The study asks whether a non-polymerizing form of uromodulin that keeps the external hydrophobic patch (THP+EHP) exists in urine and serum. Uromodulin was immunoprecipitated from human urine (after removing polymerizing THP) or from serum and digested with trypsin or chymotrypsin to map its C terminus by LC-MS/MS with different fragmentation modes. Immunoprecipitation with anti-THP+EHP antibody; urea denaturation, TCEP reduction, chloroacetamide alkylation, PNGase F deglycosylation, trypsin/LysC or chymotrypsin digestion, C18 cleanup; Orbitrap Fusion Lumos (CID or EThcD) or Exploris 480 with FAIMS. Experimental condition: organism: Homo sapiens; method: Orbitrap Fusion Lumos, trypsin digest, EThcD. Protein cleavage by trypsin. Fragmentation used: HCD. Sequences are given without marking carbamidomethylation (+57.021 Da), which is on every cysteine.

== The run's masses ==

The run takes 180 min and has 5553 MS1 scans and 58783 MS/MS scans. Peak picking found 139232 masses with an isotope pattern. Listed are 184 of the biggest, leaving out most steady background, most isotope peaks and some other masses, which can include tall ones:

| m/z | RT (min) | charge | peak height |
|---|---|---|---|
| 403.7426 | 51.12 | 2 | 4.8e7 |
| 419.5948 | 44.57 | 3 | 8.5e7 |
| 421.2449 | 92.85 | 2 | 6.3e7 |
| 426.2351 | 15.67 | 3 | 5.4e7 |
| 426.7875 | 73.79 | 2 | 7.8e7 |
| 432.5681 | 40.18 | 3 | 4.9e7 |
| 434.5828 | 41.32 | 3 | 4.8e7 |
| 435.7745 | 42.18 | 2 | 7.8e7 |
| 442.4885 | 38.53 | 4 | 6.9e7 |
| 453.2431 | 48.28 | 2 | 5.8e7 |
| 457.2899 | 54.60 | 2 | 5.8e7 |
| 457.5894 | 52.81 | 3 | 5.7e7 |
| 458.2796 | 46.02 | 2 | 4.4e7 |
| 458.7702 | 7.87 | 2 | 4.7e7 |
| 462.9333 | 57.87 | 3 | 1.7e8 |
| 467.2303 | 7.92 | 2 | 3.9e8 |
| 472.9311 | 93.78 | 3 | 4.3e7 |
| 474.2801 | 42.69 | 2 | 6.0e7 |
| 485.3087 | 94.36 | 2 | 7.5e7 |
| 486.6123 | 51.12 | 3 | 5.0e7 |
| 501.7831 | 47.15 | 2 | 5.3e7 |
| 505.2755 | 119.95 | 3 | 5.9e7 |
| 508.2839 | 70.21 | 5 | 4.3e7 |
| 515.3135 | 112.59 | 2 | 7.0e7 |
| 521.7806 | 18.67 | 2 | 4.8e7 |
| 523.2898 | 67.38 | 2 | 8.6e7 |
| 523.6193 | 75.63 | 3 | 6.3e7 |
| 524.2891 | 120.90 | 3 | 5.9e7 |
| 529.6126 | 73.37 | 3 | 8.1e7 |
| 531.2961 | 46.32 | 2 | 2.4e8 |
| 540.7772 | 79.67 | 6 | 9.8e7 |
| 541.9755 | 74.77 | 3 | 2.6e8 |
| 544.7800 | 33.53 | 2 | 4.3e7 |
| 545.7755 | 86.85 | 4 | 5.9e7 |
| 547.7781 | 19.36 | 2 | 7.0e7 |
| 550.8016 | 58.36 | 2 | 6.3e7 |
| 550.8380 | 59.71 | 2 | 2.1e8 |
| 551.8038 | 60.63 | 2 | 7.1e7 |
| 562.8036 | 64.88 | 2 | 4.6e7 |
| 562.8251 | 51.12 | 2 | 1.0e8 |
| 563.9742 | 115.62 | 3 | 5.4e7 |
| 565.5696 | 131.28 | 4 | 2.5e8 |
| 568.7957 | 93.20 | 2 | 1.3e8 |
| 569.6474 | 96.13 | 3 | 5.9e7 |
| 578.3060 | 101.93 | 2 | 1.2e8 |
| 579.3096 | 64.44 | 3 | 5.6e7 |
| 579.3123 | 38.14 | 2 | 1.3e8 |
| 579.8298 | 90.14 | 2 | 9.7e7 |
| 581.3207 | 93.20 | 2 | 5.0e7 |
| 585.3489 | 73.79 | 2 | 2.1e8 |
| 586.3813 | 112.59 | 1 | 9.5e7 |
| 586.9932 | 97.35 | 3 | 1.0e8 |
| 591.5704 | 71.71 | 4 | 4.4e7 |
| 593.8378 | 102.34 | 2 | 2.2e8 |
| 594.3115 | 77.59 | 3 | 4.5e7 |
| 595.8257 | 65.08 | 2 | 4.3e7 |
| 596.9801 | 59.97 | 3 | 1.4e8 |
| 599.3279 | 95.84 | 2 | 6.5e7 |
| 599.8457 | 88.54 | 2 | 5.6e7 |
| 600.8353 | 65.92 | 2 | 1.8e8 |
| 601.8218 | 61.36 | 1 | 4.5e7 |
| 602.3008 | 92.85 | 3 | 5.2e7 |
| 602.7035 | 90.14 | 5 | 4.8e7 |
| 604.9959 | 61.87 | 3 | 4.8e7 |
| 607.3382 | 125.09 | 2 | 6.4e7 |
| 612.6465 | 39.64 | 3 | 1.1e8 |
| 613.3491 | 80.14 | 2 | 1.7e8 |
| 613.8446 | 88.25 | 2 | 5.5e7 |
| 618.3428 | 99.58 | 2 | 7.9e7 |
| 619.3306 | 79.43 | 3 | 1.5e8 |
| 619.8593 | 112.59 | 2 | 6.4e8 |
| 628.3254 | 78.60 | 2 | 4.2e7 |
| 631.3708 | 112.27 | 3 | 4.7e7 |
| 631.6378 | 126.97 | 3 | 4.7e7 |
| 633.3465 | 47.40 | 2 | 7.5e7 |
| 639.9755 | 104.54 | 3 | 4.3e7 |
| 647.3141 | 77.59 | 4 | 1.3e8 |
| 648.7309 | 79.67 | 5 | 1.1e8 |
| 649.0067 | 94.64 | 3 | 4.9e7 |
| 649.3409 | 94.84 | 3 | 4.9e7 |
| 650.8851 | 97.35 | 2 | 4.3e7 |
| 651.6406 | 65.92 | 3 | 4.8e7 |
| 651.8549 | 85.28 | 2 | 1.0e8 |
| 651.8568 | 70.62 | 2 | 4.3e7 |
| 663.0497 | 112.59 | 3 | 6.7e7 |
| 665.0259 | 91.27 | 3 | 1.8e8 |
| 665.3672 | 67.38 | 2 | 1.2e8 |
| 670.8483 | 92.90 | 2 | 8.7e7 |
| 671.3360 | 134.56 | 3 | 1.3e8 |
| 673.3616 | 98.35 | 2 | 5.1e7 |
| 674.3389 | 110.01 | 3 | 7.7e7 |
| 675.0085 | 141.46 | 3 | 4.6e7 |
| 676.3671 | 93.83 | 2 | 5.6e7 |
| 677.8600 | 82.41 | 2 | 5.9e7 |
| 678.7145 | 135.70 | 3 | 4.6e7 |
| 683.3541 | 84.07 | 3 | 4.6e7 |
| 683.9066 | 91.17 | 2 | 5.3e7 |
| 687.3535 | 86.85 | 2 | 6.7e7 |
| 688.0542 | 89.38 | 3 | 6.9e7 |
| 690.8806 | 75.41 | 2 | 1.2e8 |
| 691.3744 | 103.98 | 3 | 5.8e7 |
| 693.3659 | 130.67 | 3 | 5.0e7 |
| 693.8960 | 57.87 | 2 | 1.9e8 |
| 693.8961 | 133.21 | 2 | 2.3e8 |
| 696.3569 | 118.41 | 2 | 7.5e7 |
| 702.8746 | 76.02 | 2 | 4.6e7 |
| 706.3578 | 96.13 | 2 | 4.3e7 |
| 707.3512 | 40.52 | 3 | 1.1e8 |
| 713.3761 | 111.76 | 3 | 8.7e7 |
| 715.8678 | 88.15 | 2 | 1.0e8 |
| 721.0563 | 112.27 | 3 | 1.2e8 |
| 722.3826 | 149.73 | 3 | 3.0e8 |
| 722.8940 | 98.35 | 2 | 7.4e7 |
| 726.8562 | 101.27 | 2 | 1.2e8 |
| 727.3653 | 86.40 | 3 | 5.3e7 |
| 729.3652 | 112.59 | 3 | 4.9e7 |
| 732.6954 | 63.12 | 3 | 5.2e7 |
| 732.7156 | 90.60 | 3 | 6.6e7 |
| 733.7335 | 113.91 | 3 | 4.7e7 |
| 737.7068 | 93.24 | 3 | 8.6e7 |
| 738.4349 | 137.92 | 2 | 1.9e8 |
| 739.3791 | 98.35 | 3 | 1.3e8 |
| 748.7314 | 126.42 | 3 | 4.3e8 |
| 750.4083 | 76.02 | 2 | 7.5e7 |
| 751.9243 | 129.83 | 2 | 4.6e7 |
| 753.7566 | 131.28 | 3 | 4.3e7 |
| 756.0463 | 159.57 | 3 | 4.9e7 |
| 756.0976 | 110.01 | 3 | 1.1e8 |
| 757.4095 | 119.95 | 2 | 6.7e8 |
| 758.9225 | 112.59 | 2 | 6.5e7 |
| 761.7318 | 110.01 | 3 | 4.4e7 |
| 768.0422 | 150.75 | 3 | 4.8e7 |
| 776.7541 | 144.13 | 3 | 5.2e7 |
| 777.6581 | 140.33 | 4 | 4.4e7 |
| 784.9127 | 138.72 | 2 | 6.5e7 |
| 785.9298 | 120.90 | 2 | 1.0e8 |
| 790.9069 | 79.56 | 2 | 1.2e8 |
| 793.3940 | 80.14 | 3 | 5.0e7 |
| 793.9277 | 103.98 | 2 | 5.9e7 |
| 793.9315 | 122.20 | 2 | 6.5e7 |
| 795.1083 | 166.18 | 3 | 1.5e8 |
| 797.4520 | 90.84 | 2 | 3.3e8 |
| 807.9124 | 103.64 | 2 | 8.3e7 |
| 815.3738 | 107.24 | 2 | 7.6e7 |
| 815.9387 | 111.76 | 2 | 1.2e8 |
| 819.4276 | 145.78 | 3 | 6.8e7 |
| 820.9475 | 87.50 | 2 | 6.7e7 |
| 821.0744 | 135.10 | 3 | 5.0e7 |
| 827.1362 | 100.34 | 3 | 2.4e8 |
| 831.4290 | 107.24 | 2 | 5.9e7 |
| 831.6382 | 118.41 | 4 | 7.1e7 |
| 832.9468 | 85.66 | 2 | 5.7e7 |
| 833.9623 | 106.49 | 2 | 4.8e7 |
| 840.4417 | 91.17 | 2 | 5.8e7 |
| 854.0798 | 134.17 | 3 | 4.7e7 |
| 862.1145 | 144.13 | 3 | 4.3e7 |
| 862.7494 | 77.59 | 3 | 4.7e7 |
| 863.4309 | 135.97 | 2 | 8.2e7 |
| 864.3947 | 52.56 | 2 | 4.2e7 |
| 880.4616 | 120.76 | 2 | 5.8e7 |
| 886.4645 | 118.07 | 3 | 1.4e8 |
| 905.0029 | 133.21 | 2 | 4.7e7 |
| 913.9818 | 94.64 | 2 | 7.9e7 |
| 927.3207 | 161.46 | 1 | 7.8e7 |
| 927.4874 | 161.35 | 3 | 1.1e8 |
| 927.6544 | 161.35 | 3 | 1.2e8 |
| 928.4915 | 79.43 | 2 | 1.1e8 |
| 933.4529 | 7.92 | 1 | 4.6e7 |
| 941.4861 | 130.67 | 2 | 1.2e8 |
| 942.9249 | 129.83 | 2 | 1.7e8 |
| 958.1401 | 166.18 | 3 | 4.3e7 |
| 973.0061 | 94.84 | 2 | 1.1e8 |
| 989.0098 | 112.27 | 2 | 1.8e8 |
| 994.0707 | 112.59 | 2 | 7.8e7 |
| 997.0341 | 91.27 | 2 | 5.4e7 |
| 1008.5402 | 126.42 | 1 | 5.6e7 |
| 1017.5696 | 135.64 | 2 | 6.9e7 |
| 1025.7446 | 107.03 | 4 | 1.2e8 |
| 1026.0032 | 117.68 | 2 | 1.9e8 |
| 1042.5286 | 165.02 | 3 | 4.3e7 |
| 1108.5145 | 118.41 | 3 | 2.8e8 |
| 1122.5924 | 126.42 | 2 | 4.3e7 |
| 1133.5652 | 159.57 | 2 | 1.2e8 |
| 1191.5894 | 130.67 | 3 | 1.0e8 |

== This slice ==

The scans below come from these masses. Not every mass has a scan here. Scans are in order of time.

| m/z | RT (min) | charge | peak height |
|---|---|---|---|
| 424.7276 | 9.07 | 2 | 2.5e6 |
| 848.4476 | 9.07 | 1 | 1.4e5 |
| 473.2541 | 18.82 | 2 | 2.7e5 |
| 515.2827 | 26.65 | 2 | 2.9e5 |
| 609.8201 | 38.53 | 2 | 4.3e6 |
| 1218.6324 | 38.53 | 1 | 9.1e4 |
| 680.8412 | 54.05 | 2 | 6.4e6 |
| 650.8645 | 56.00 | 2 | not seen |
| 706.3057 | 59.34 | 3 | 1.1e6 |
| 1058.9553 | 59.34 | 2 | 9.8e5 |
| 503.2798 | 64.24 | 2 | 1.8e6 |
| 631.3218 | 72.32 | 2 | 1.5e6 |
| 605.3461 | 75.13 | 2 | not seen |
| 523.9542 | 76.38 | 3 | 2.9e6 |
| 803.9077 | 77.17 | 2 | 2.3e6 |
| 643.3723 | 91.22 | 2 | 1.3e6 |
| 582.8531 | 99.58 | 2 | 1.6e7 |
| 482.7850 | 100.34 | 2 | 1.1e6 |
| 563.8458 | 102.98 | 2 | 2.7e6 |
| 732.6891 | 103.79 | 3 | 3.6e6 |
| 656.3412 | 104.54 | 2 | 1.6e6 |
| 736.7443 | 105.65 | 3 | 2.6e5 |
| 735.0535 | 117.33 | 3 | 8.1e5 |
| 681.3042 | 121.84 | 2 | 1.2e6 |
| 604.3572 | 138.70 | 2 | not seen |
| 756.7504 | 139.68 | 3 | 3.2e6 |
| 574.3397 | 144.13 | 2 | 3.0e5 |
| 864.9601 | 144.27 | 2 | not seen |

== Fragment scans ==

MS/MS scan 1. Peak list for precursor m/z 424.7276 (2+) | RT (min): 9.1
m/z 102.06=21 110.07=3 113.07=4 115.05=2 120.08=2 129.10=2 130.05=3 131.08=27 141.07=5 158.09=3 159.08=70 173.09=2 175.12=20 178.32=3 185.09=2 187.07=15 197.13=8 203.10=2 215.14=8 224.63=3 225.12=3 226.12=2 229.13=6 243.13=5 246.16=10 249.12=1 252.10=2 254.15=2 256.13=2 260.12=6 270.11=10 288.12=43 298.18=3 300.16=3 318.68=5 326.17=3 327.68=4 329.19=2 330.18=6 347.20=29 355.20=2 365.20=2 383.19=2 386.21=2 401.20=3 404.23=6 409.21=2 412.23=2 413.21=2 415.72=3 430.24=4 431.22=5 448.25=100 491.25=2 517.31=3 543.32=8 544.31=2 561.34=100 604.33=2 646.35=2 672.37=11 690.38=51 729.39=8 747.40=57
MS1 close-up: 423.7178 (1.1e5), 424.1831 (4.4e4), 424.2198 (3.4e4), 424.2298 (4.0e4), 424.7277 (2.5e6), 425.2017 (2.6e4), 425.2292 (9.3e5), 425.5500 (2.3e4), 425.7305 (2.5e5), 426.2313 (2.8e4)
Interpretation: TGELTTAR
Assignment confidence: confident
Peak labels:
102.06 imm(E)
131.08 a2
141.07 b2-H2O
158.09 y1-NH3
159.08 b2
173.09 int TA
175.12 y1
185.09 int TT-H2O
187.07 int GE
197.13 int LT-H2O
203.10 int TT
215.14 int LT
224.63 y4²⁺
225.12 int EL-H2O
229.13 y2-NH3
243.13 int EL
246.16 y2
260.12 a3
270.11 b3-H2O
288.12 b3
300.16 int GEL
329.19 y3-H2O
330.18 y3-NH3
347.20 y3
365.20 y7-H2O²⁺
383.19 b4-H2O
401.20 b4
415.72 p-H2O²⁺
430.24 y4-H2O
431.22 y4-NH3
448.25 y4
543.32 y5-H2O
544.31 y5-NH3
561.34 y5
672.37 y6-H2O
690.38 y6
729.39 y7-H2O
747.40 y7

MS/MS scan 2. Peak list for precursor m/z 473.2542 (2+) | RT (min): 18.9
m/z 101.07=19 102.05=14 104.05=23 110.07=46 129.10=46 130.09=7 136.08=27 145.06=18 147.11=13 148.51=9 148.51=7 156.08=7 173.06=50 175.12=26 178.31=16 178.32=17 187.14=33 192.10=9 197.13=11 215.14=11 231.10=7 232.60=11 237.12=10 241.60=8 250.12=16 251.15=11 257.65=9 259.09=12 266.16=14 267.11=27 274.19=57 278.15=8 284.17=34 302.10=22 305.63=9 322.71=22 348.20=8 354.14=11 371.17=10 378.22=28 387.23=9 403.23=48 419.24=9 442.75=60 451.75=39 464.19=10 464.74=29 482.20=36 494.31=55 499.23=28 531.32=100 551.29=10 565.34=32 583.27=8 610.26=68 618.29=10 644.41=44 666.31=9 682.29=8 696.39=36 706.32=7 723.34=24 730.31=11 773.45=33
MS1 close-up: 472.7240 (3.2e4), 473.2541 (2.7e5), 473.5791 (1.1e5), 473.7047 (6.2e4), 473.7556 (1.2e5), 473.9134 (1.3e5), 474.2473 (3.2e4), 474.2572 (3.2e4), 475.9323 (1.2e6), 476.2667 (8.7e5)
Interpretation: (carb)-EEIKEVR
Assignment confidence: possible
Alternative assignments: (carb)-EELKEVR, unlikely
Peak labels, assuming the first:
102.05 imm(E)
145.06 a1
173.06 b1
175.12 y1
257.65 y4-NH3²⁺
274.19 y2
302.10 b2
322.71 y5²⁺
378.22 y6-H2O²⁺
387.23 y6²⁺
403.23 y3
464.74 p-NH3²⁺
531.32 y4
644.41 y5
773.45 y6

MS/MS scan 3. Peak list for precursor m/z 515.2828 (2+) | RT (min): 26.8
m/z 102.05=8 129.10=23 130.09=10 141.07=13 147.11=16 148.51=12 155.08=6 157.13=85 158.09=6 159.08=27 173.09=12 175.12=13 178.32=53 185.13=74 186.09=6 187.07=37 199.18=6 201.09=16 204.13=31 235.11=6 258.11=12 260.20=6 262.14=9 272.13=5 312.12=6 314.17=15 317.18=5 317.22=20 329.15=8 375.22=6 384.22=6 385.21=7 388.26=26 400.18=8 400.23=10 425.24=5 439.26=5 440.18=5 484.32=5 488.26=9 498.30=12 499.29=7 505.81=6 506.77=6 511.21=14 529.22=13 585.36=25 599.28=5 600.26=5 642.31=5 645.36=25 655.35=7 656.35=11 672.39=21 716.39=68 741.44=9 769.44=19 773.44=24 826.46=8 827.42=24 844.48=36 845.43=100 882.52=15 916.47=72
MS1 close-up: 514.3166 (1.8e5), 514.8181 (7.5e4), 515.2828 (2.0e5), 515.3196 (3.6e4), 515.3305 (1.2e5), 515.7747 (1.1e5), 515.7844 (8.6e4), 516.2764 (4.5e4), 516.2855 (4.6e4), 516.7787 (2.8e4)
Interpretation: LAEAEQALGK
Assignment confidence: confident
Peak labels:
102.05 imm(E)
129.10 y1-H2O
130.09 y1-NH3
147.11 y1
157.13 a2
173.09 int AE-CO
185.13 b2
201.09 int AE
204.13 y2
314.17 b3
317.22 y3
329.15 int AEQ
385.21 b4
388.26 y4
400.18 int AEQA
499.29 y5-NH3
506.77 p-NH3²⁺
642.31 b6
645.36 y6
716.39 y7
827.42 y8-H2O
845.43 y8
916.47 y9
Probable co-eluting peptide: GEATSPLIDK/2 at m/z 515.77, with b2 187.07, b3 258.11, y2 262.14, y3 375.22, y5 585.36, y6 672.39, y7 773.44, y8 844.48

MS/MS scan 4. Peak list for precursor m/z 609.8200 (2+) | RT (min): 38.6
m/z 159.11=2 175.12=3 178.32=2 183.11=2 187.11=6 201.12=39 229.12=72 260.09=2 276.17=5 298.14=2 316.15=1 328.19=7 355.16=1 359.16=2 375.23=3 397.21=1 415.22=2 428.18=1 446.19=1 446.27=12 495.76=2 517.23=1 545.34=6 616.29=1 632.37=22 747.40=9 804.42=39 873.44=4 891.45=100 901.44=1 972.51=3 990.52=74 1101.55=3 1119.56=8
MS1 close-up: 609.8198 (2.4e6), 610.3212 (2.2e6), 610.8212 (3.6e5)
Interpretation: VEVSGDSVAVTR
Assignment confidence: confident
Peak labels:
159.11 int VS-CO
175.12 y1
187.11 int VS
201.12 a2
229.12 b2
260.09 int SGD
276.17 y2
298.14 int EVS-H2O
316.15 int EVS
328.19 b3
359.16 int VSGD
375.23 y3
397.21 b4-H2O
415.22 b4
446.27 y4
495.76 y10²⁺
545.34 y5
632.37 y6
747.40 y7
804.42 y8
873.44 y9-H2O
891.45 y9
972.51 y10-H2O
990.52 y10
1101.55 y11-H2O
1119.56 y11

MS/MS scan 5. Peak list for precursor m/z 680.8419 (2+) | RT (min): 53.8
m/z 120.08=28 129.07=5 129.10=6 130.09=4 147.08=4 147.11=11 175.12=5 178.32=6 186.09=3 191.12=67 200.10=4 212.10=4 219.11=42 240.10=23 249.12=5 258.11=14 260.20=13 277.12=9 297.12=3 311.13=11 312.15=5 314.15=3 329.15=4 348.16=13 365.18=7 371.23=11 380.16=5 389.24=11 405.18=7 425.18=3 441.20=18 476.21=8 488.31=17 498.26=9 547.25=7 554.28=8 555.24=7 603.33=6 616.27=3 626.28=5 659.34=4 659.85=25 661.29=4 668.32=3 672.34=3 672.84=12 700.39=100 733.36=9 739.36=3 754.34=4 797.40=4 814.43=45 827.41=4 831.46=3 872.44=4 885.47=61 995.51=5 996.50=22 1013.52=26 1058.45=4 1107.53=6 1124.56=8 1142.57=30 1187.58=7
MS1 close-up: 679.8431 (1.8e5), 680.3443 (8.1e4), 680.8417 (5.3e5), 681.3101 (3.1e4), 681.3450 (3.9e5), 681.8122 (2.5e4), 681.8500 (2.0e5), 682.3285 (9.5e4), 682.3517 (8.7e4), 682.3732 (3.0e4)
Interpretation: AFEQANPDVEIK
Assignment confidence: confident
Peak labels:
120.08 imm(F)
129.10 y1-H2O
130.09 y1-NH3
147.11 y1
186.09 int AN
191.12 a2
200.10 int QA
212.10 int NP
219.11 b2
240.10 int EQ-H2O
249.12 int FE-CO
258.11 int EQ
260.20 y2
277.12 int FE
311.13 int EQA-H2O
312.15 int PDV
314.15 int QAN
329.15 int EQA
348.16 b3
371.23 y3-H2O
389.24 y3
405.18 int FEQ
441.20 int PDVE
476.21 b4
488.31 y4
498.26 y9-H2O²⁺
547.25 b5
554.28 int PDVEI
603.33 y5
661.29 b6
700.39 y6
797.40 y7-NH3
814.43 y7
885.47 y8
995.51 y9-H2O
996.50 y9-NH3
1013.52 y9
1124.56 y10-H2O
1142.57 y10

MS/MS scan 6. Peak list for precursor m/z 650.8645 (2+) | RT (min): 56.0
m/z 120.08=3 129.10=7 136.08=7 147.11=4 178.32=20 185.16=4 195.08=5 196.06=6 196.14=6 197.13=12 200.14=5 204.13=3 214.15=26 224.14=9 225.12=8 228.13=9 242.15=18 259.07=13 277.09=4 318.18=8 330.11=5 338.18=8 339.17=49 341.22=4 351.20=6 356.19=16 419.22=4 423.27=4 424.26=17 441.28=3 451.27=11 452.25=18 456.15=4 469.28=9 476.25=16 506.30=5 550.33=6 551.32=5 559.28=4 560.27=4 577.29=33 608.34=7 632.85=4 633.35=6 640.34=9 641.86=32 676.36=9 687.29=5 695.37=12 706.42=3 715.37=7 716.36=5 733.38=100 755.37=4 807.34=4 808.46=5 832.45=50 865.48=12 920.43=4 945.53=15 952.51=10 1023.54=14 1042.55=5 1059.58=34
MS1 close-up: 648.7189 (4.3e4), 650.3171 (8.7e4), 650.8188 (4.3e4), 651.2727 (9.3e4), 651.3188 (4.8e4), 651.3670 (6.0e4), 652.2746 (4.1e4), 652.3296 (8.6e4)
Interpretation: QLNLVGVTGTNGK
Assignment confidence: confident
Peak labels:
129.10 y1-H2O
147.11 y1
200.14 int LN-CO
204.13 y2
214.15 a2
224.14 b2-H2O
225.12 b2-NH3
228.13 int LN
242.15 b2
318.18 y3
338.18 b3-H2O
339.17 b3-NH3
341.22 int LNL
356.19 b3
419.22 y4
441.28 a4
451.27 b4-H2O
452.25 b4-NH3
469.28 b4
476.25 y5
550.33 b5-H2O
551.32 b5-NH3
559.28 y6-H2O
560.27 y6-NH3
577.29 y6
608.34 b6-NH3
641.86 p-H2O²⁺
676.36 y7
706.42 b7-H2O
715.37 y8-H2O
716.36 y8-NH3
733.38 y8
808.46 b8-NH3
832.45 y9
865.48 b9-NH3
945.53 y10
1042.55 y11-NH3
1059.58 y11

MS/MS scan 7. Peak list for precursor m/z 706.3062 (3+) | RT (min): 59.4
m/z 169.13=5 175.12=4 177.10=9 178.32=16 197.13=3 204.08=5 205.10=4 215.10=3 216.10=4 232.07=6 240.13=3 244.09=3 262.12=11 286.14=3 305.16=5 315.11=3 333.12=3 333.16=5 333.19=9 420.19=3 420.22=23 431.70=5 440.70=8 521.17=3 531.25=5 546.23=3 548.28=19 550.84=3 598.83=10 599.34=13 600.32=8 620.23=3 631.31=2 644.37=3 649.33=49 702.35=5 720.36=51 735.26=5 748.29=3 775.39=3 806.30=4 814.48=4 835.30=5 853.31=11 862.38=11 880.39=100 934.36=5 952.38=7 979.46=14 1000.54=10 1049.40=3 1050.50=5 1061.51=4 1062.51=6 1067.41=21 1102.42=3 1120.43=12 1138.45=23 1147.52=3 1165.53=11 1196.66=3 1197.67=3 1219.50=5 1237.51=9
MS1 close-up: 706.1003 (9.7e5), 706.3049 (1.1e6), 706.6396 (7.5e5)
Interpretation: GFGASGSCEVDAVCATQSGTR
Assignment confidence: confident
Peak labels:
175.12 y1
177.10 a2
204.08 int CA-CO
205.10 b2
215.10 int VD
216.10 int QS
232.07 int CA
262.12 b3
286.14 int VDA
305.16 a4
315.11 int CAT-H2O
333.12 int CAT
333.16 b4
333.19 y3
420.19 b5
420.22 y4
431.70 y8-H2O²⁺
440.70 y8²⁺
531.25 y5-NH3
546.23 b7-H2O
548.28 y5
631.31 y6-H2O
649.33 y6
702.35 y7-H2O
720.36 y7
835.30 b9-H2O
853.31 b9
862.38 y8-H2O
880.39 y8
934.36 b10-H2O
952.38 b10
979.46 y9
1049.40 b11-H2O
1050.50 y10
1067.41 b11
1120.43 b12-H2O
1138.45 b12
1147.52 y11-H2O
1165.53 y11
1219.50 b13-H2O
1237.51 b13

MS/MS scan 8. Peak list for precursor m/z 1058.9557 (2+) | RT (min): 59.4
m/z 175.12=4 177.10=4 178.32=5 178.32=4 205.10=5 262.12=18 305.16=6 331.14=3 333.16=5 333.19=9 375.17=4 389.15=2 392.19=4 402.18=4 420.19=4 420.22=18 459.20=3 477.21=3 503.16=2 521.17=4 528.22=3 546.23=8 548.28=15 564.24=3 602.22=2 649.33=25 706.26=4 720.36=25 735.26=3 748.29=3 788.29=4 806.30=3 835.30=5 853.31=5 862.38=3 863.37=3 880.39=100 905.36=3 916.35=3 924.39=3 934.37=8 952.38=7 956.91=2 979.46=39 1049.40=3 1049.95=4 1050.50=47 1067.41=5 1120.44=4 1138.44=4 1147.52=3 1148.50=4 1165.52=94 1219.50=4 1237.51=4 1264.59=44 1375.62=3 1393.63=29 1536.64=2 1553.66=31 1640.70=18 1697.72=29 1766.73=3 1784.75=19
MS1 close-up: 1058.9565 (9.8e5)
The same neutral mass as scan 7, in a different charge state and at about the same time. Recurring here: scan 7's y4, y5, y6, y7, y8, y9, y10 and y11.
Interpretation: GFGASGSCEVDAVCATQSGTR
Assignment confidence: confident
Peak labels:
175.12 y1
177.10 a2
205.10 b2
262.12 b3
305.16 a4
333.16 b4
333.19 y3
389.15 int CEV
392.19 a5
402.18 b5-H2O
420.19 b5
420.22 y4
459.20 b6-H2O
477.21 b6
546.23 b7-H2O
548.28 y5
564.24 b7
649.33 y6
706.26 b8-H2O
720.36 y7
835.30 b9-H2O
853.31 b9
862.38 y8-H2O
863.37 y8-NH3
880.39 y8
924.39 a10
934.37 b10-H2O
952.38 b10
956.91 y19²⁺
979.46 y9
1049.40 b11-H2O
1049.95 p-H2O²⁺
1050.50 y10
1067.41 b11
1120.44 b12-H2O
1138.44 b12
1147.52 y11-H2O
1148.50 y11-NH3
1165.52 y11
1219.50 b13-H2O
1237.51 b13
1264.59 y12
1375.62 y13-H2O
1393.63 y13
1536.64 y14-NH3
1553.66 y14
1640.70 y15

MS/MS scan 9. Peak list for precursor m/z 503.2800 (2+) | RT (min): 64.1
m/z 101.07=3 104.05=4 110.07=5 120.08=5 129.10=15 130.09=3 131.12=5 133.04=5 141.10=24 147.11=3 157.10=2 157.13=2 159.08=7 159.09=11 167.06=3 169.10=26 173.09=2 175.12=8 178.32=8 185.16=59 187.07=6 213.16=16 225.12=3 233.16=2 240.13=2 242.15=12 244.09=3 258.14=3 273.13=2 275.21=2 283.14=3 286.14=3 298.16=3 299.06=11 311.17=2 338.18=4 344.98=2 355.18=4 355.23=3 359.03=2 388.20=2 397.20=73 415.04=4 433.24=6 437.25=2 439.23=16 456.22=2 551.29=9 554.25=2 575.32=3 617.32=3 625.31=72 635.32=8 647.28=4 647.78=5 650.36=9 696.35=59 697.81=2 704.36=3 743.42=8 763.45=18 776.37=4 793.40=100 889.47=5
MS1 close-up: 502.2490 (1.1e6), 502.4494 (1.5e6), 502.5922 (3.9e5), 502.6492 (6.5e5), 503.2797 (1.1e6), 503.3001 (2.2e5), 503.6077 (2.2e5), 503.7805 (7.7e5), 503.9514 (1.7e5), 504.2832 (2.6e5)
Interpretation: LVPAWTYR
Assignment confidence: probable
Peak labels:
141.10 int PA-CO
159.09 imm(W)
169.10 int PA
175.12 y1
185.16 a2
213.16 b2
338.18 y2
355.18 int PAW
388.20 y6-H2O²⁺
397.20 y6²⁺
439.23 y3
456.22 int PAWT
625.31 y4
650.36 b6-H2O
696.35 y5
776.37 y6-NH3
793.40 y6

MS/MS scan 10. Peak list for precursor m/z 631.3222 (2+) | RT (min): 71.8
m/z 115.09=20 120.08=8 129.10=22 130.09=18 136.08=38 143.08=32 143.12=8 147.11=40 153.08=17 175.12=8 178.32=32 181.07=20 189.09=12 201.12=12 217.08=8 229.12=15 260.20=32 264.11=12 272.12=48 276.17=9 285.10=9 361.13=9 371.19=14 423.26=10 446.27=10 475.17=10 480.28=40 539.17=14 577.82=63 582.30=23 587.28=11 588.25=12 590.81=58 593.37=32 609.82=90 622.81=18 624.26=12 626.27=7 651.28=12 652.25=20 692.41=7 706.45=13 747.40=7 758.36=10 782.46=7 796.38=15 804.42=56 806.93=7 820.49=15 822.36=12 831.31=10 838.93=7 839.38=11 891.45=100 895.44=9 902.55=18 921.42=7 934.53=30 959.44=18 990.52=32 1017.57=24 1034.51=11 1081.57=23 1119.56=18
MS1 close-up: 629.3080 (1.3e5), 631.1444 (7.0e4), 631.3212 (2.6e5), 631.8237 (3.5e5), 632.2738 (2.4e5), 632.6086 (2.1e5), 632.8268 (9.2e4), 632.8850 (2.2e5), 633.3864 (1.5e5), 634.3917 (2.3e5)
Relative to scan 4, the neutral mass is about 43.00 Da heavier. The peaks in common include that scan's y1, y2, y4, y7, y8, y9, y10 and y11. Moved by the same mass: that scan's b2 to 272.12, b3 to 371.19.
Interpretation: (carb)-VEVSGDSVAVTR
Assignment confidence: probable
Peak labels:
115.09 a1
143.08 b1
175.12 y1
272.12 b2
276.17 y2
371.19 b3
446.27 y4
622.81 p-NH3²⁺
747.40 y7
804.42 y8
891.45 y9
990.52 y10
1119.56 y11

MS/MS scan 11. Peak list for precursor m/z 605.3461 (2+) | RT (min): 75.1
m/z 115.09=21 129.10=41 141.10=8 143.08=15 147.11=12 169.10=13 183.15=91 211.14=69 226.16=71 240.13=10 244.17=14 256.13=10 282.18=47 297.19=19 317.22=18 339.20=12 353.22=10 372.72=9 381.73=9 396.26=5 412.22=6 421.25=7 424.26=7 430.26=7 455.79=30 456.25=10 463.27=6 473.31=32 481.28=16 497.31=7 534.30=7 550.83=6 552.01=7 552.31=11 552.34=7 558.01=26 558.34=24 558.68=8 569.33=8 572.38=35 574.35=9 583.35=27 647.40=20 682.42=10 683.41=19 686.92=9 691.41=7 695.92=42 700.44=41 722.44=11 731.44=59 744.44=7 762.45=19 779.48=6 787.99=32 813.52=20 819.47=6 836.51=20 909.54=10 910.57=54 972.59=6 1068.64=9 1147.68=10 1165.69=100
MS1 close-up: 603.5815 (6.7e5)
Interpretation: NSVNLILPDPK
Assignment confidence: probable
Peak labels:
129.10 y1-H2O
147.11 y1
226.16 y2-H2O
244.17 y2
456.25 y4
569.33 y5
682.42 y6
909.54 y8

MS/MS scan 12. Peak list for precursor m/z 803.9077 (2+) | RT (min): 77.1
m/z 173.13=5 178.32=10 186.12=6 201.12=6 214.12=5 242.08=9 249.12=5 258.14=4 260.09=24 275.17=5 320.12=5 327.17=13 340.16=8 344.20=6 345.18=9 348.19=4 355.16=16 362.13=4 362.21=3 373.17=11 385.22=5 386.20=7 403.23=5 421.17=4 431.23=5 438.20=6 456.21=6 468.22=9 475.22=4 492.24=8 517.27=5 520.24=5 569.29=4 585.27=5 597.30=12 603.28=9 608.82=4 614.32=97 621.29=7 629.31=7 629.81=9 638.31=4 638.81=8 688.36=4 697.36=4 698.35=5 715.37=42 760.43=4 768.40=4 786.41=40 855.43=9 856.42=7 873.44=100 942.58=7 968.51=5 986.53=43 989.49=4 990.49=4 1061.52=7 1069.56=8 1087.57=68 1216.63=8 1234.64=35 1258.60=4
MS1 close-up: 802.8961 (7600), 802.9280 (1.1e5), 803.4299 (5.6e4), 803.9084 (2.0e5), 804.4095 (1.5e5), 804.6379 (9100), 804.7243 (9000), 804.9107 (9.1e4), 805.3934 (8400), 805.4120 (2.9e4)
Interpretation: GDSLFTLSATPNQQK
Assignment confidence: confident
Peak labels:
173.13 int SL-CO
201.12 int SL
242.08 b3-H2O
249.12 int FT
258.14 y2-NH3
260.09 b3
275.17 y2
340.16 int PNQ
344.20 int LFT-H2O
345.18 a4
348.19 int SLF
355.16 b4-H2O
362.21 int LFT
373.17 b4
385.22 y3-H2O
386.20 y3-NH3
403.23 y3
468.22 int PNQQ
492.24 a5
517.27 y4
520.24 b5
597.30 y5-NH3
603.28 b6-H2O
608.82 y11-H2O²⁺
614.32 y5
621.29 b6
697.36 y6-H2O
698.35 y6-NH3
715.37 y6
768.40 y7-H2O
786.41 y7
855.43 y8-H2O
856.42 y8-NH3
873.44 y8
968.51 y9-H2O
986.53 y9
1069.56 y10-H2O
1087.57 y10
1216.63 y11-H2O
1234.64 y11

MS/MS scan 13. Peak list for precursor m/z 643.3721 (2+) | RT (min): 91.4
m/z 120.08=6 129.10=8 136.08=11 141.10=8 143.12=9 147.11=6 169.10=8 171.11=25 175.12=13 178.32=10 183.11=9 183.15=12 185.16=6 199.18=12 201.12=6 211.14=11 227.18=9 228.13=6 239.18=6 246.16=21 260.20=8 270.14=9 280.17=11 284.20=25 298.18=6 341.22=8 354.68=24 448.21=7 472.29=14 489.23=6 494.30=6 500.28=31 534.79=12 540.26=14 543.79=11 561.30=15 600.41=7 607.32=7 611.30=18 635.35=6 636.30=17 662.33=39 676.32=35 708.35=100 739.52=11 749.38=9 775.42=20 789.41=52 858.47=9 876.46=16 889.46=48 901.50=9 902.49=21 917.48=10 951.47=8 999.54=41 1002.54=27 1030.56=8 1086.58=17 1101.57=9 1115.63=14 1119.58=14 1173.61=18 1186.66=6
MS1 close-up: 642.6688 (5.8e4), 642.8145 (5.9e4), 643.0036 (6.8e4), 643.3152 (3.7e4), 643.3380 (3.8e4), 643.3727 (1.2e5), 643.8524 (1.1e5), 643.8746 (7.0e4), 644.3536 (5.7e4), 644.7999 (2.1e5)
Interpretation: VALLNIGTEDIK
Assignment confidence: confident
Peak labels:
129.10 y1-H2O
143.12 a2
147.11 y1
171.11 b2
260.20 y2
284.20 b3
341.22 int LLN
494.30 b5-NH3
662.33 y6
775.42 y7
889.46 y8
1002.54 y9
1115.63 y10
1186.66 y11
Probable co-eluting peptide: AADIVHTPAVSGVPASFMR/3 at m/z 642.67, with y1 175.12, y4 540.26, b6 607.32, y5 611.30, y6 708.35, b9 876.46, y9 951.47, b12 1119.58

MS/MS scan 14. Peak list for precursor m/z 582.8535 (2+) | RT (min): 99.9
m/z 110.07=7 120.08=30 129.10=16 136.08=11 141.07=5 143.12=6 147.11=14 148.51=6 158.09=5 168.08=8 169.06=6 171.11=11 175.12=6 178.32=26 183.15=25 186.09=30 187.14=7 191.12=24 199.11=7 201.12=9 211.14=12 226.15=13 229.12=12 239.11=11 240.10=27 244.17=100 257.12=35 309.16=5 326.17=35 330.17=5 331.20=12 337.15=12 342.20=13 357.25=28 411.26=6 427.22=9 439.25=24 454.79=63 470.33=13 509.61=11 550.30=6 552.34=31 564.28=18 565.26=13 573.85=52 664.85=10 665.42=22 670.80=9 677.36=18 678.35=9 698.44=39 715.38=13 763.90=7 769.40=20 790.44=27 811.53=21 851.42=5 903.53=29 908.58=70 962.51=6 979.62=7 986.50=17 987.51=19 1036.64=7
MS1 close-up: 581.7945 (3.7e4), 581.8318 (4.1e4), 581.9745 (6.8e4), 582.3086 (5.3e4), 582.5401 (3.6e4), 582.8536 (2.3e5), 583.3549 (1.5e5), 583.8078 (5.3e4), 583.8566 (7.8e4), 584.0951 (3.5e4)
Interpretation: QGAPLDIILPK
Assignment confidence: confident
Peak labels:
129.10 y1-H2O
147.11 y1
158.09 a2
168.08 b2-H2O
169.06 b2-NH3
183.15 int PL-CO
186.09 b2
201.12 int LD-CO
211.14 int PL
226.15 y2-H2O
229.12 int LD
239.11 b3-H2O
240.10 b3-NH3
244.17 y2
257.12 b3
326.17 int PLD
337.15 b4-NH3
342.20 int LDI
357.25 y3
439.25 int PLDI
454.79 y8²⁺
470.33 y4
552.34 int PLDII
564.28 b6-H2O
565.26 b6-NH3
573.85 p-H2O²⁺
665.42 int PLDIIL
677.36 b7-H2O
678.35 b7-NH3
698.44 y6
790.44 b8-H2O
811.53 y7
903.53 b9-H2O
908.58 y8
979.62 y9
1036.64 y10

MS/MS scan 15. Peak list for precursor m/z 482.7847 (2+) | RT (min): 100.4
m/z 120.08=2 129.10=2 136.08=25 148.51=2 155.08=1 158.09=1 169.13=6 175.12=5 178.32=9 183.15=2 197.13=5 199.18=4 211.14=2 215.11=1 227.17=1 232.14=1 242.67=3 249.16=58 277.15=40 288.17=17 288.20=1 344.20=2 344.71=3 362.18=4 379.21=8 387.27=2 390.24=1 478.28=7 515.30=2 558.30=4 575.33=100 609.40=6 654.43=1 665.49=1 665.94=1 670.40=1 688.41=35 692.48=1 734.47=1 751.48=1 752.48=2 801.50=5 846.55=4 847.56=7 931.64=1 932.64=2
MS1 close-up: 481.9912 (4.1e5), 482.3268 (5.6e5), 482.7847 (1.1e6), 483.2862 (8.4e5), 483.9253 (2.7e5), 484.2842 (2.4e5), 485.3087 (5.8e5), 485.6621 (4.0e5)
Interpretation: YLLPVFGR
Assignment confidence: confident
Peak labels:
120.08 imm(F)
136.08 imm(Y)
158.09 y1-NH3
169.13 int PV-CO
175.12 y1
183.15 int LP-CO
197.13 int PV
199.18 int LL-CO
211.14 int LP
215.11 y2-NH3
227.17 int LL
232.14 y2
249.16 a2
277.15 b2
288.17 y5²⁺
344.20 int PVF
344.71 y6²⁺
362.18 y3-NH3
379.21 y3
390.24 b3
478.28 y4
558.30 y5-NH3
575.33 y5
688.41 y6
801.50 y7

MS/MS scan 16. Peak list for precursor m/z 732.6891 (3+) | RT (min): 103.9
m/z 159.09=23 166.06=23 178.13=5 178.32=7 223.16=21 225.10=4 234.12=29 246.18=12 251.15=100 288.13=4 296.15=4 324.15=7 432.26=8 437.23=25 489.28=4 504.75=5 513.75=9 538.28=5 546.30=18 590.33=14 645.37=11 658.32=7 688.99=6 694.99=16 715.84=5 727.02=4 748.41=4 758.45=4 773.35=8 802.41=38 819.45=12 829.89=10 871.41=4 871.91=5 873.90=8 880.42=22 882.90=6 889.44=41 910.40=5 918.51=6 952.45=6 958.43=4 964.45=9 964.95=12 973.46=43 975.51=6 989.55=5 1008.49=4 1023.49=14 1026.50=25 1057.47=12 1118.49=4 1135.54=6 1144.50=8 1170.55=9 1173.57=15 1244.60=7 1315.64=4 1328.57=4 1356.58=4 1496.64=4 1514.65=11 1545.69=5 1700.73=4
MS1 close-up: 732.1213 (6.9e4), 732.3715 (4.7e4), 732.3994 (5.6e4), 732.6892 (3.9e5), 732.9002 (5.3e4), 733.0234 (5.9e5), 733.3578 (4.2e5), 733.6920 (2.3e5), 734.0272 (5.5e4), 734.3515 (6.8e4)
Interpretation: LHWTLDDAAFHSPDSAWVK
Assignment confidence: confident
Peak labels:
159.09 imm(W)
223.16 a2
225.10 int HS
246.18 y2
251.15 b2
288.13 int WT
296.15 int HW-CO
324.15 int HW
432.26 y3
437.23 b3
504.75 y9-H2O²⁺
513.75 y9²⁺
538.28 b4
590.33 y5
658.32 y12²⁺
694.99 y18³⁺
715.84 y13²⁺
727.02 p-NH3³⁺
773.35 y14²⁺
802.41 y7
829.89 y15²⁺
871.41 y16-H2O²⁺
871.91 y16-H2O²⁺ iso1
873.90 b16-H2O²⁺
880.42 y16²⁺
882.90 b16²⁺
889.44 y8
952.45 b8
964.45 y17-H2O²⁺
964.95 y17-NH3²⁺
973.46 y17²⁺
1008.49 y9-H2O
1023.49 b9
1026.50 y9
1170.55 b10
1173.57 y10
1244.60 y11
1315.64 y12
1545.69 y14
Probable co-eluting peptide: NTYVMHSEGVLSAYKDNASVIVGSVAGR/4 at m/z 731.87, with y5 489.28, y6 546.30, y7 645.37, y8 758.45, b10 1118.49

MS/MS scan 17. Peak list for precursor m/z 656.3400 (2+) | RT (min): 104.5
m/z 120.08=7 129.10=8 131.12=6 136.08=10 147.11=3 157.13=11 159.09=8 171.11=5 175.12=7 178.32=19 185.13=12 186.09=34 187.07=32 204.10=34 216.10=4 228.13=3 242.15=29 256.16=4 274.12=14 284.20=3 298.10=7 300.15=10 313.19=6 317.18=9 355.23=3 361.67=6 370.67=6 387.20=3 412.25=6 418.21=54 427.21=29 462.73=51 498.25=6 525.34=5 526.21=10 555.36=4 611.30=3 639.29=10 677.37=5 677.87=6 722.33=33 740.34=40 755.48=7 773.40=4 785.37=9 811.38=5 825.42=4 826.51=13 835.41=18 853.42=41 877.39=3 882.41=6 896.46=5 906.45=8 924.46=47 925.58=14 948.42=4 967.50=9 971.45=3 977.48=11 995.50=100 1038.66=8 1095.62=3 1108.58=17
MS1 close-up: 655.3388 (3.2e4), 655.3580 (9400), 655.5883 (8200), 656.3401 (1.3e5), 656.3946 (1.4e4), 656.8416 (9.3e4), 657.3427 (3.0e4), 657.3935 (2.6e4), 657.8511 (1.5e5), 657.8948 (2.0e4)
Interpretation: HCLDLTLAALQG
Assignment confidence: confident
Peak labels:
157.13 int LA-CO
185.13 int LA
186.09 y2-H2O
187.07 y2-NH3
204.10 y2
242.15 int LQ
256.16 int LAA
274.12 int CL
298.10 b2
300.15 y3-NH3
313.19 int ALQ
317.18 y3
361.67 b6-H2O²⁺
370.67 b6²⁺
418.21 b7-H2O²⁺
427.21 b7²⁺
462.73 b8²⁺
498.25 b9²⁺
526.21 b4
611.30 a5
639.29 b5
722.33 b6-H2O
740.34 b6
825.42 a7
835.41 b7-H2O
853.42 b7
896.46 a8
906.45 b8-H2O
924.46 b8
967.50 a9
977.48 b9-H2O
995.50 b9
1108.58 b10

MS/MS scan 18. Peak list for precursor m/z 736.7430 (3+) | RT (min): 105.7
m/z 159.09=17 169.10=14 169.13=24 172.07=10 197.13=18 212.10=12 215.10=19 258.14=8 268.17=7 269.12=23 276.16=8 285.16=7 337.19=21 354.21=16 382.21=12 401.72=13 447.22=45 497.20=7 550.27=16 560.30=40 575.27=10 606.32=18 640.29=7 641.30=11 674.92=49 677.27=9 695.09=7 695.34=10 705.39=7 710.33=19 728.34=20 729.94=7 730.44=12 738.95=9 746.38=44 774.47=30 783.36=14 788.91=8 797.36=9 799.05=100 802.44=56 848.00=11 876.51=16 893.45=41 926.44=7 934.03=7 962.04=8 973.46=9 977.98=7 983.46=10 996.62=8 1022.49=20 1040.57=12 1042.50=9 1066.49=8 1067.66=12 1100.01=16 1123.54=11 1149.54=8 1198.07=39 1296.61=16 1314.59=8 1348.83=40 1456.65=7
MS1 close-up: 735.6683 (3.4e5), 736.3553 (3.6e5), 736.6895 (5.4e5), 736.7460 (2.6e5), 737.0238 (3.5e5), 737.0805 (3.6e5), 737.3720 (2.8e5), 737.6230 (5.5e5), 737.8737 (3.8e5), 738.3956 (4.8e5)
Interpretation: VDAGNGFAQPALAAARPLLVEK
Assignment confidence: probable
Peak labels:
215.10 b2
258.14 a3
276.16 y2
497.20 b6-NH3
674.92 y13²⁺
729.94 y14-H2O²⁺
730.44 y14-NH3²⁺
738.95 y14²⁺
774.47 y15²⁺
848.00 y16²⁺
876.51 y17²⁺
962.04 y19²⁺
996.62 y9
1067.66 y10
1348.83 y13
Probable co-eluting peptide: GLPNGLPVDEWGIRVEDCHPVGSSVTR/4 at m/z 737.37, with b3 268.17, b4 382.21, y6 606.32, y7 705.39, y8 802.44

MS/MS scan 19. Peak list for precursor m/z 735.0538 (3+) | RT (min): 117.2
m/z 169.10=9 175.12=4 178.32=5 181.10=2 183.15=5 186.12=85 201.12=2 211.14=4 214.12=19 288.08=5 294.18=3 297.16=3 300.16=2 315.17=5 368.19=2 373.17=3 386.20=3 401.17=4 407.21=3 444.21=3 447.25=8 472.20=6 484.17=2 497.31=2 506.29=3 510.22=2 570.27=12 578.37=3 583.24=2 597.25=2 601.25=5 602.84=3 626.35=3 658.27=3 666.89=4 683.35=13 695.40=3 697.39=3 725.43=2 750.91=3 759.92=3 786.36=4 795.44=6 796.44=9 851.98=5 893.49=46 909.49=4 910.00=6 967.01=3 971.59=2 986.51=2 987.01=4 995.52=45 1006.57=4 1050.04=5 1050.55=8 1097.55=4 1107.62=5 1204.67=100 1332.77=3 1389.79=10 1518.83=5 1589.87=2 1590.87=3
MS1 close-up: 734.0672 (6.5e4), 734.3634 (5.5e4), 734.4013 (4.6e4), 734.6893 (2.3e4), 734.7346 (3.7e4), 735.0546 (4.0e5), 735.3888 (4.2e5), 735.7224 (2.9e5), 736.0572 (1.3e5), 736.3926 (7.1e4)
Interpretation: NVGDDLAEGKPTLPLIYTMR
Assignment confidence: probable
Peak labels:
175.12 y1
183.15 int LP-CO
186.12 a2
211.14 int LP
214.12 b2
288.08 int GDD
297.16 int EGK-H2O
300.16 int DLA
315.17 int EGK
386.20 int AEGK
401.17 int GDDL
407.21 y3
447.25 y7²⁺
484.17 b5-NH3
570.27 y4
597.25 b6-NH3
602.84 y10²⁺
666.89 y11²⁺
683.35 y5
695.40 y12²⁺
750.91 y13-H2O²⁺
759.92 y13²⁺
795.44 y14²⁺
796.44 y6
851.98 y15²⁺
893.49 y7
909.49 y16²⁺
910.00 y16²⁺ iso1
967.01 y17²⁺
986.51 y18-H2O²⁺
987.01 y18-NH3²⁺
995.52 y18²⁺
1006.57 y8
1107.62 y9
1204.67 y10
1332.77 y11
1389.79 y12
1518.83 y13
1589.87 y14
1590.87 y14 iso1

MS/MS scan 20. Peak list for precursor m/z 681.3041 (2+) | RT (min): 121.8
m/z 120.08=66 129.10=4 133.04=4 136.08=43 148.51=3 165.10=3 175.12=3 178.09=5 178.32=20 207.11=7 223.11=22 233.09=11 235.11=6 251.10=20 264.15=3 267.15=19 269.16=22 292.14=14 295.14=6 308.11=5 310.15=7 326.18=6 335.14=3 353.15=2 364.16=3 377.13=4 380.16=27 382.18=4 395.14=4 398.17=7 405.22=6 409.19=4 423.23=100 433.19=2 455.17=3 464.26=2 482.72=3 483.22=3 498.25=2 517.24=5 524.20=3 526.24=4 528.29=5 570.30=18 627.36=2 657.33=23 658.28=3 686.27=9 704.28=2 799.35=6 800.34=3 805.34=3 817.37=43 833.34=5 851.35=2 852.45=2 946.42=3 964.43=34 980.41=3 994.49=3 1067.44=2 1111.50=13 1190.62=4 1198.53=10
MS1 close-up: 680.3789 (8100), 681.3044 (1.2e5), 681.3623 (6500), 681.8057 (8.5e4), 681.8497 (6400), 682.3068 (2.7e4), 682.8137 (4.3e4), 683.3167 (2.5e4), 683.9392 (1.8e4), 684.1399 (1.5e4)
Interpretation: YSFFCSFPGHI
Assignment confidence: confident
Peak labels:
120.08 imm(F)
133.04 imm(C(cam))
136.08 imm(Y)
207.11 int SF-CO
223.11 a2
233.09 b2-H2O
235.11 int SF
251.10 b2
267.15 int FF-CO
269.16 y2
292.14 int PGH
295.14 int FF
308.11 int FC
326.18 y3
364.16 int SFF-H2O
377.13 int FCS-H2O
380.16 b3-H2O
382.18 int SFF
395.14 int FCS
398.17 b3
405.22 y4-H2O
409.19 y7²⁺
423.23 y4
455.17 int FFC
482.72 y8²⁺
483.22 y8²⁺ iso1
570.30 y5
657.33 y6
799.35 y7-H2O
817.37 y7
946.42 y8-H2O
964.43 y8
1111.50 y9
1198.53 y10

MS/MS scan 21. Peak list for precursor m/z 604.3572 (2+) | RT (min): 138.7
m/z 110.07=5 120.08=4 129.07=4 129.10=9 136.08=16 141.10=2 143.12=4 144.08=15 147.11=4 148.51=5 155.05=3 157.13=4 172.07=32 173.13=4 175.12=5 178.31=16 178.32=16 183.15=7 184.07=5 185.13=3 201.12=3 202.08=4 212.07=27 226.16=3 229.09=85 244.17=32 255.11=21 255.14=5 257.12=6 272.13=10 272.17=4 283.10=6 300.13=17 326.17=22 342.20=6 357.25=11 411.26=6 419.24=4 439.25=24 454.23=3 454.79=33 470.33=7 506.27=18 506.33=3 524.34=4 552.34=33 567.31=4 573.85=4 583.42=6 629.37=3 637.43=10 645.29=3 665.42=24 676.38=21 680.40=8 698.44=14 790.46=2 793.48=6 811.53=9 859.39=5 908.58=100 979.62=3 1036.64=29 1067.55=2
Against scan 14, this peptide measures about 43.01 Da heavier. The peaks in common include scan 14's y3, y4, y6, y7, y8, y8²⁺, y9 and y10. Moved by the same mass: that scan's b2 to 229.09, b3 to 300.13.
Interpretation: (carb)-QGAPLDIILPK
Assignment confidence: probable
Peak labels:
129.07 int GA
129.10 y1-H2O
144.08 a1
147.11 y1
172.07 b1
212.07 b2-NH3
226.16 y2-H2O
229.09 b2
244.17 y2
272.13 a3
283.10 b3-NH3
300.13 b3
326.17 int PLD
342.20 int LDI
357.25 y3
439.25 int PLDI
454.79 y8²⁺
470.33 y4
552.34 int PLDII
583.42 y5
665.42 int PLDIIL
698.44 y6
811.53 y7
908.58 y8
979.62 y9
1036.64 y10

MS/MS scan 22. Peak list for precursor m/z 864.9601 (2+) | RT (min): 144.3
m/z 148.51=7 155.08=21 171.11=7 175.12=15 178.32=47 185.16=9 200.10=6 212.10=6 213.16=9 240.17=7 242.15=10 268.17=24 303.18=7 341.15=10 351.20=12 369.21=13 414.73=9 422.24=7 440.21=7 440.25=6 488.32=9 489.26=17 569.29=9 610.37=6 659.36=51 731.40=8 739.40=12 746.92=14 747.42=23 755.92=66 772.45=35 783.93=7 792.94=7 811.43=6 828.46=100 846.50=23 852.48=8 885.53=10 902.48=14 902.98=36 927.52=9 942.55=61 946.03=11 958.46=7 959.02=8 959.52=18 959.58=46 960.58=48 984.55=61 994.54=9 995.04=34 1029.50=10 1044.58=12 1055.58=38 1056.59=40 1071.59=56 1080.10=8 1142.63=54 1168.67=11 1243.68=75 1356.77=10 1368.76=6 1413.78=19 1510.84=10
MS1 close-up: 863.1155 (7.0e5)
Interpretation: MSPGLTAEGLIGLWQR
Assignment confidence: confident
Peak labels:
175.12 y1
268.17 int PGL
303.18 y2
369.21 int PGLT
440.25 int PGLTA
489.26 y3
569.29 int PGLTAE
659.36 y5
746.92 y14-H2O²⁺
755.92 y14²⁺
772.45 y6
885.53 y7
942.55 y8
1071.59 y9
1142.63 y10
1243.68 y11
1356.77 y12
1413.78 y13
1510.84 y14
Probable co-eluting peptide: IVFLHHVLPGPASQSYGLAVAQLAGVPNEVITR/4 at m/z 864.23, with b2 213.16, y4 488.32, b5 610.37, y6 731.40, b6 747.42, y7 828.46, b7 846.50, y8 927.52, b8 959.58, y9 984.55, y10 1055.58, y11 1168.67

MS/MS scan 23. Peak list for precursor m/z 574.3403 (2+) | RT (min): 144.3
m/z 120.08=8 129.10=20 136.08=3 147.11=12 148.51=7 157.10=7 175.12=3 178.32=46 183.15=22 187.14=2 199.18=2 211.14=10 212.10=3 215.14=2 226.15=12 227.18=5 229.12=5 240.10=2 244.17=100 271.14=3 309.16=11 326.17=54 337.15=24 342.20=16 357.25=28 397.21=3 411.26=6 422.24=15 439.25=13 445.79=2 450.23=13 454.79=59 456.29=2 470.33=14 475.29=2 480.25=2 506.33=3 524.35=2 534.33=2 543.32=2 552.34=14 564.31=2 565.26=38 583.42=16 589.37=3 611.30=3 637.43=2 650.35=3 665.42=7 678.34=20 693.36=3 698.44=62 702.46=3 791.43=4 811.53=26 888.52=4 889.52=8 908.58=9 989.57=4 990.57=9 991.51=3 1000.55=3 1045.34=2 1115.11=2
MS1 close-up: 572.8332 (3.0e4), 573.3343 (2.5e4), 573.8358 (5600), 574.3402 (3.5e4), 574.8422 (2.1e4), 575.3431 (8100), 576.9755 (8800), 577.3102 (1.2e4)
Relative to scan 14, this peptide measures about 17.03 Da lighter. The peaks in common include scan 14's y1, y2, y3, y4, y6, y7, y8 and y8²⁺. Shifted by that mass: scan 14's b3 to 240.10.
Interpretation: (pyro)-QGAPLDIILPK
Assignment confidence: confident
Peak labels:
129.10 y1-H2O
147.11 y1
183.15 int PL-CO
199.18 int II-CO
211.14 int PL
212.10 a3
226.15 y2-H2O
227.18 int II
229.12 int LD
240.10 b3
244.17 y2
309.16 a4
326.17 int PLD
337.15 b4
342.20 int LDI
357.25 y3
397.21 int APLD
422.24 a5
439.25 int PLDI
445.79 y8-H2O²⁺
450.23 b5
454.79 y8²⁺
470.33 y4
552.34 int PLDII
565.26 b6
583.42 y5
650.35 a7
665.42 int PLDIIL
678.34 b7
698.44 y6
791.43 b8
811.53 y7
908.58 y8

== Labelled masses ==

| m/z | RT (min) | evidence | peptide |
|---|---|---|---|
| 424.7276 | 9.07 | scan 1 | TGELTTAR |
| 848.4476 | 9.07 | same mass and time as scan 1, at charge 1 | TGELTTAR |
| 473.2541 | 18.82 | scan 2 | (carb)-EEIKEVR (I or L uncertain) |
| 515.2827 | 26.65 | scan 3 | LAEAEQALGK |
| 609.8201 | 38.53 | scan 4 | VEVSGDSVAVTR |
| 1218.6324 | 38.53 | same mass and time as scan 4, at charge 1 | VEVSGDSVAVTR |
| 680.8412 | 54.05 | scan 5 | AFEQANPDVEIK |
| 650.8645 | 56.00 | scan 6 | QLNLVGVTGTNGK |
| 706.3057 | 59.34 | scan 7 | GFGASGSCEVDAVCATQSGTR |
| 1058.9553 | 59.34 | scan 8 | GFGASGSCEVDAVCATQSGTR |
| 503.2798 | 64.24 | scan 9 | LVPAWTYR |
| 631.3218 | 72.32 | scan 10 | (carb)-VEVSGDSVAVTR |
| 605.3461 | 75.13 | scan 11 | NSVNLILPDPK |
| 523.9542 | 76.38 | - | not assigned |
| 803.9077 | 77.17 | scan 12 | GDSLFTLSATPNQQK |
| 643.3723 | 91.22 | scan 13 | VALLNIGTEDIK |
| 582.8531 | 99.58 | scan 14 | QGAPLDIILPK |
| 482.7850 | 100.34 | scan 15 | YLLPVFGR |
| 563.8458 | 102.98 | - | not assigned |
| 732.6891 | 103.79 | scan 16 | LHWTLDDAAFHSPDSAWVK |
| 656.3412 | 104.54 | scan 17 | HCLDLTLAALQG |
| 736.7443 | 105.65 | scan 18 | VDAGNGFAQPALAAARPLLVEK |
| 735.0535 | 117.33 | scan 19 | NVGDDLAEGKPTLPLIYTMR |
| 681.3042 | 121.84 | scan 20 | YSFFCSFPGHI |
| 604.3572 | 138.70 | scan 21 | (carb)-QGAPLDIILPK |
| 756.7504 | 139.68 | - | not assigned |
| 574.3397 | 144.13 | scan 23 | (pyro)-QGAPLDIILPK |
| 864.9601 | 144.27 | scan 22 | MSPGLTAEGLIGLWQR |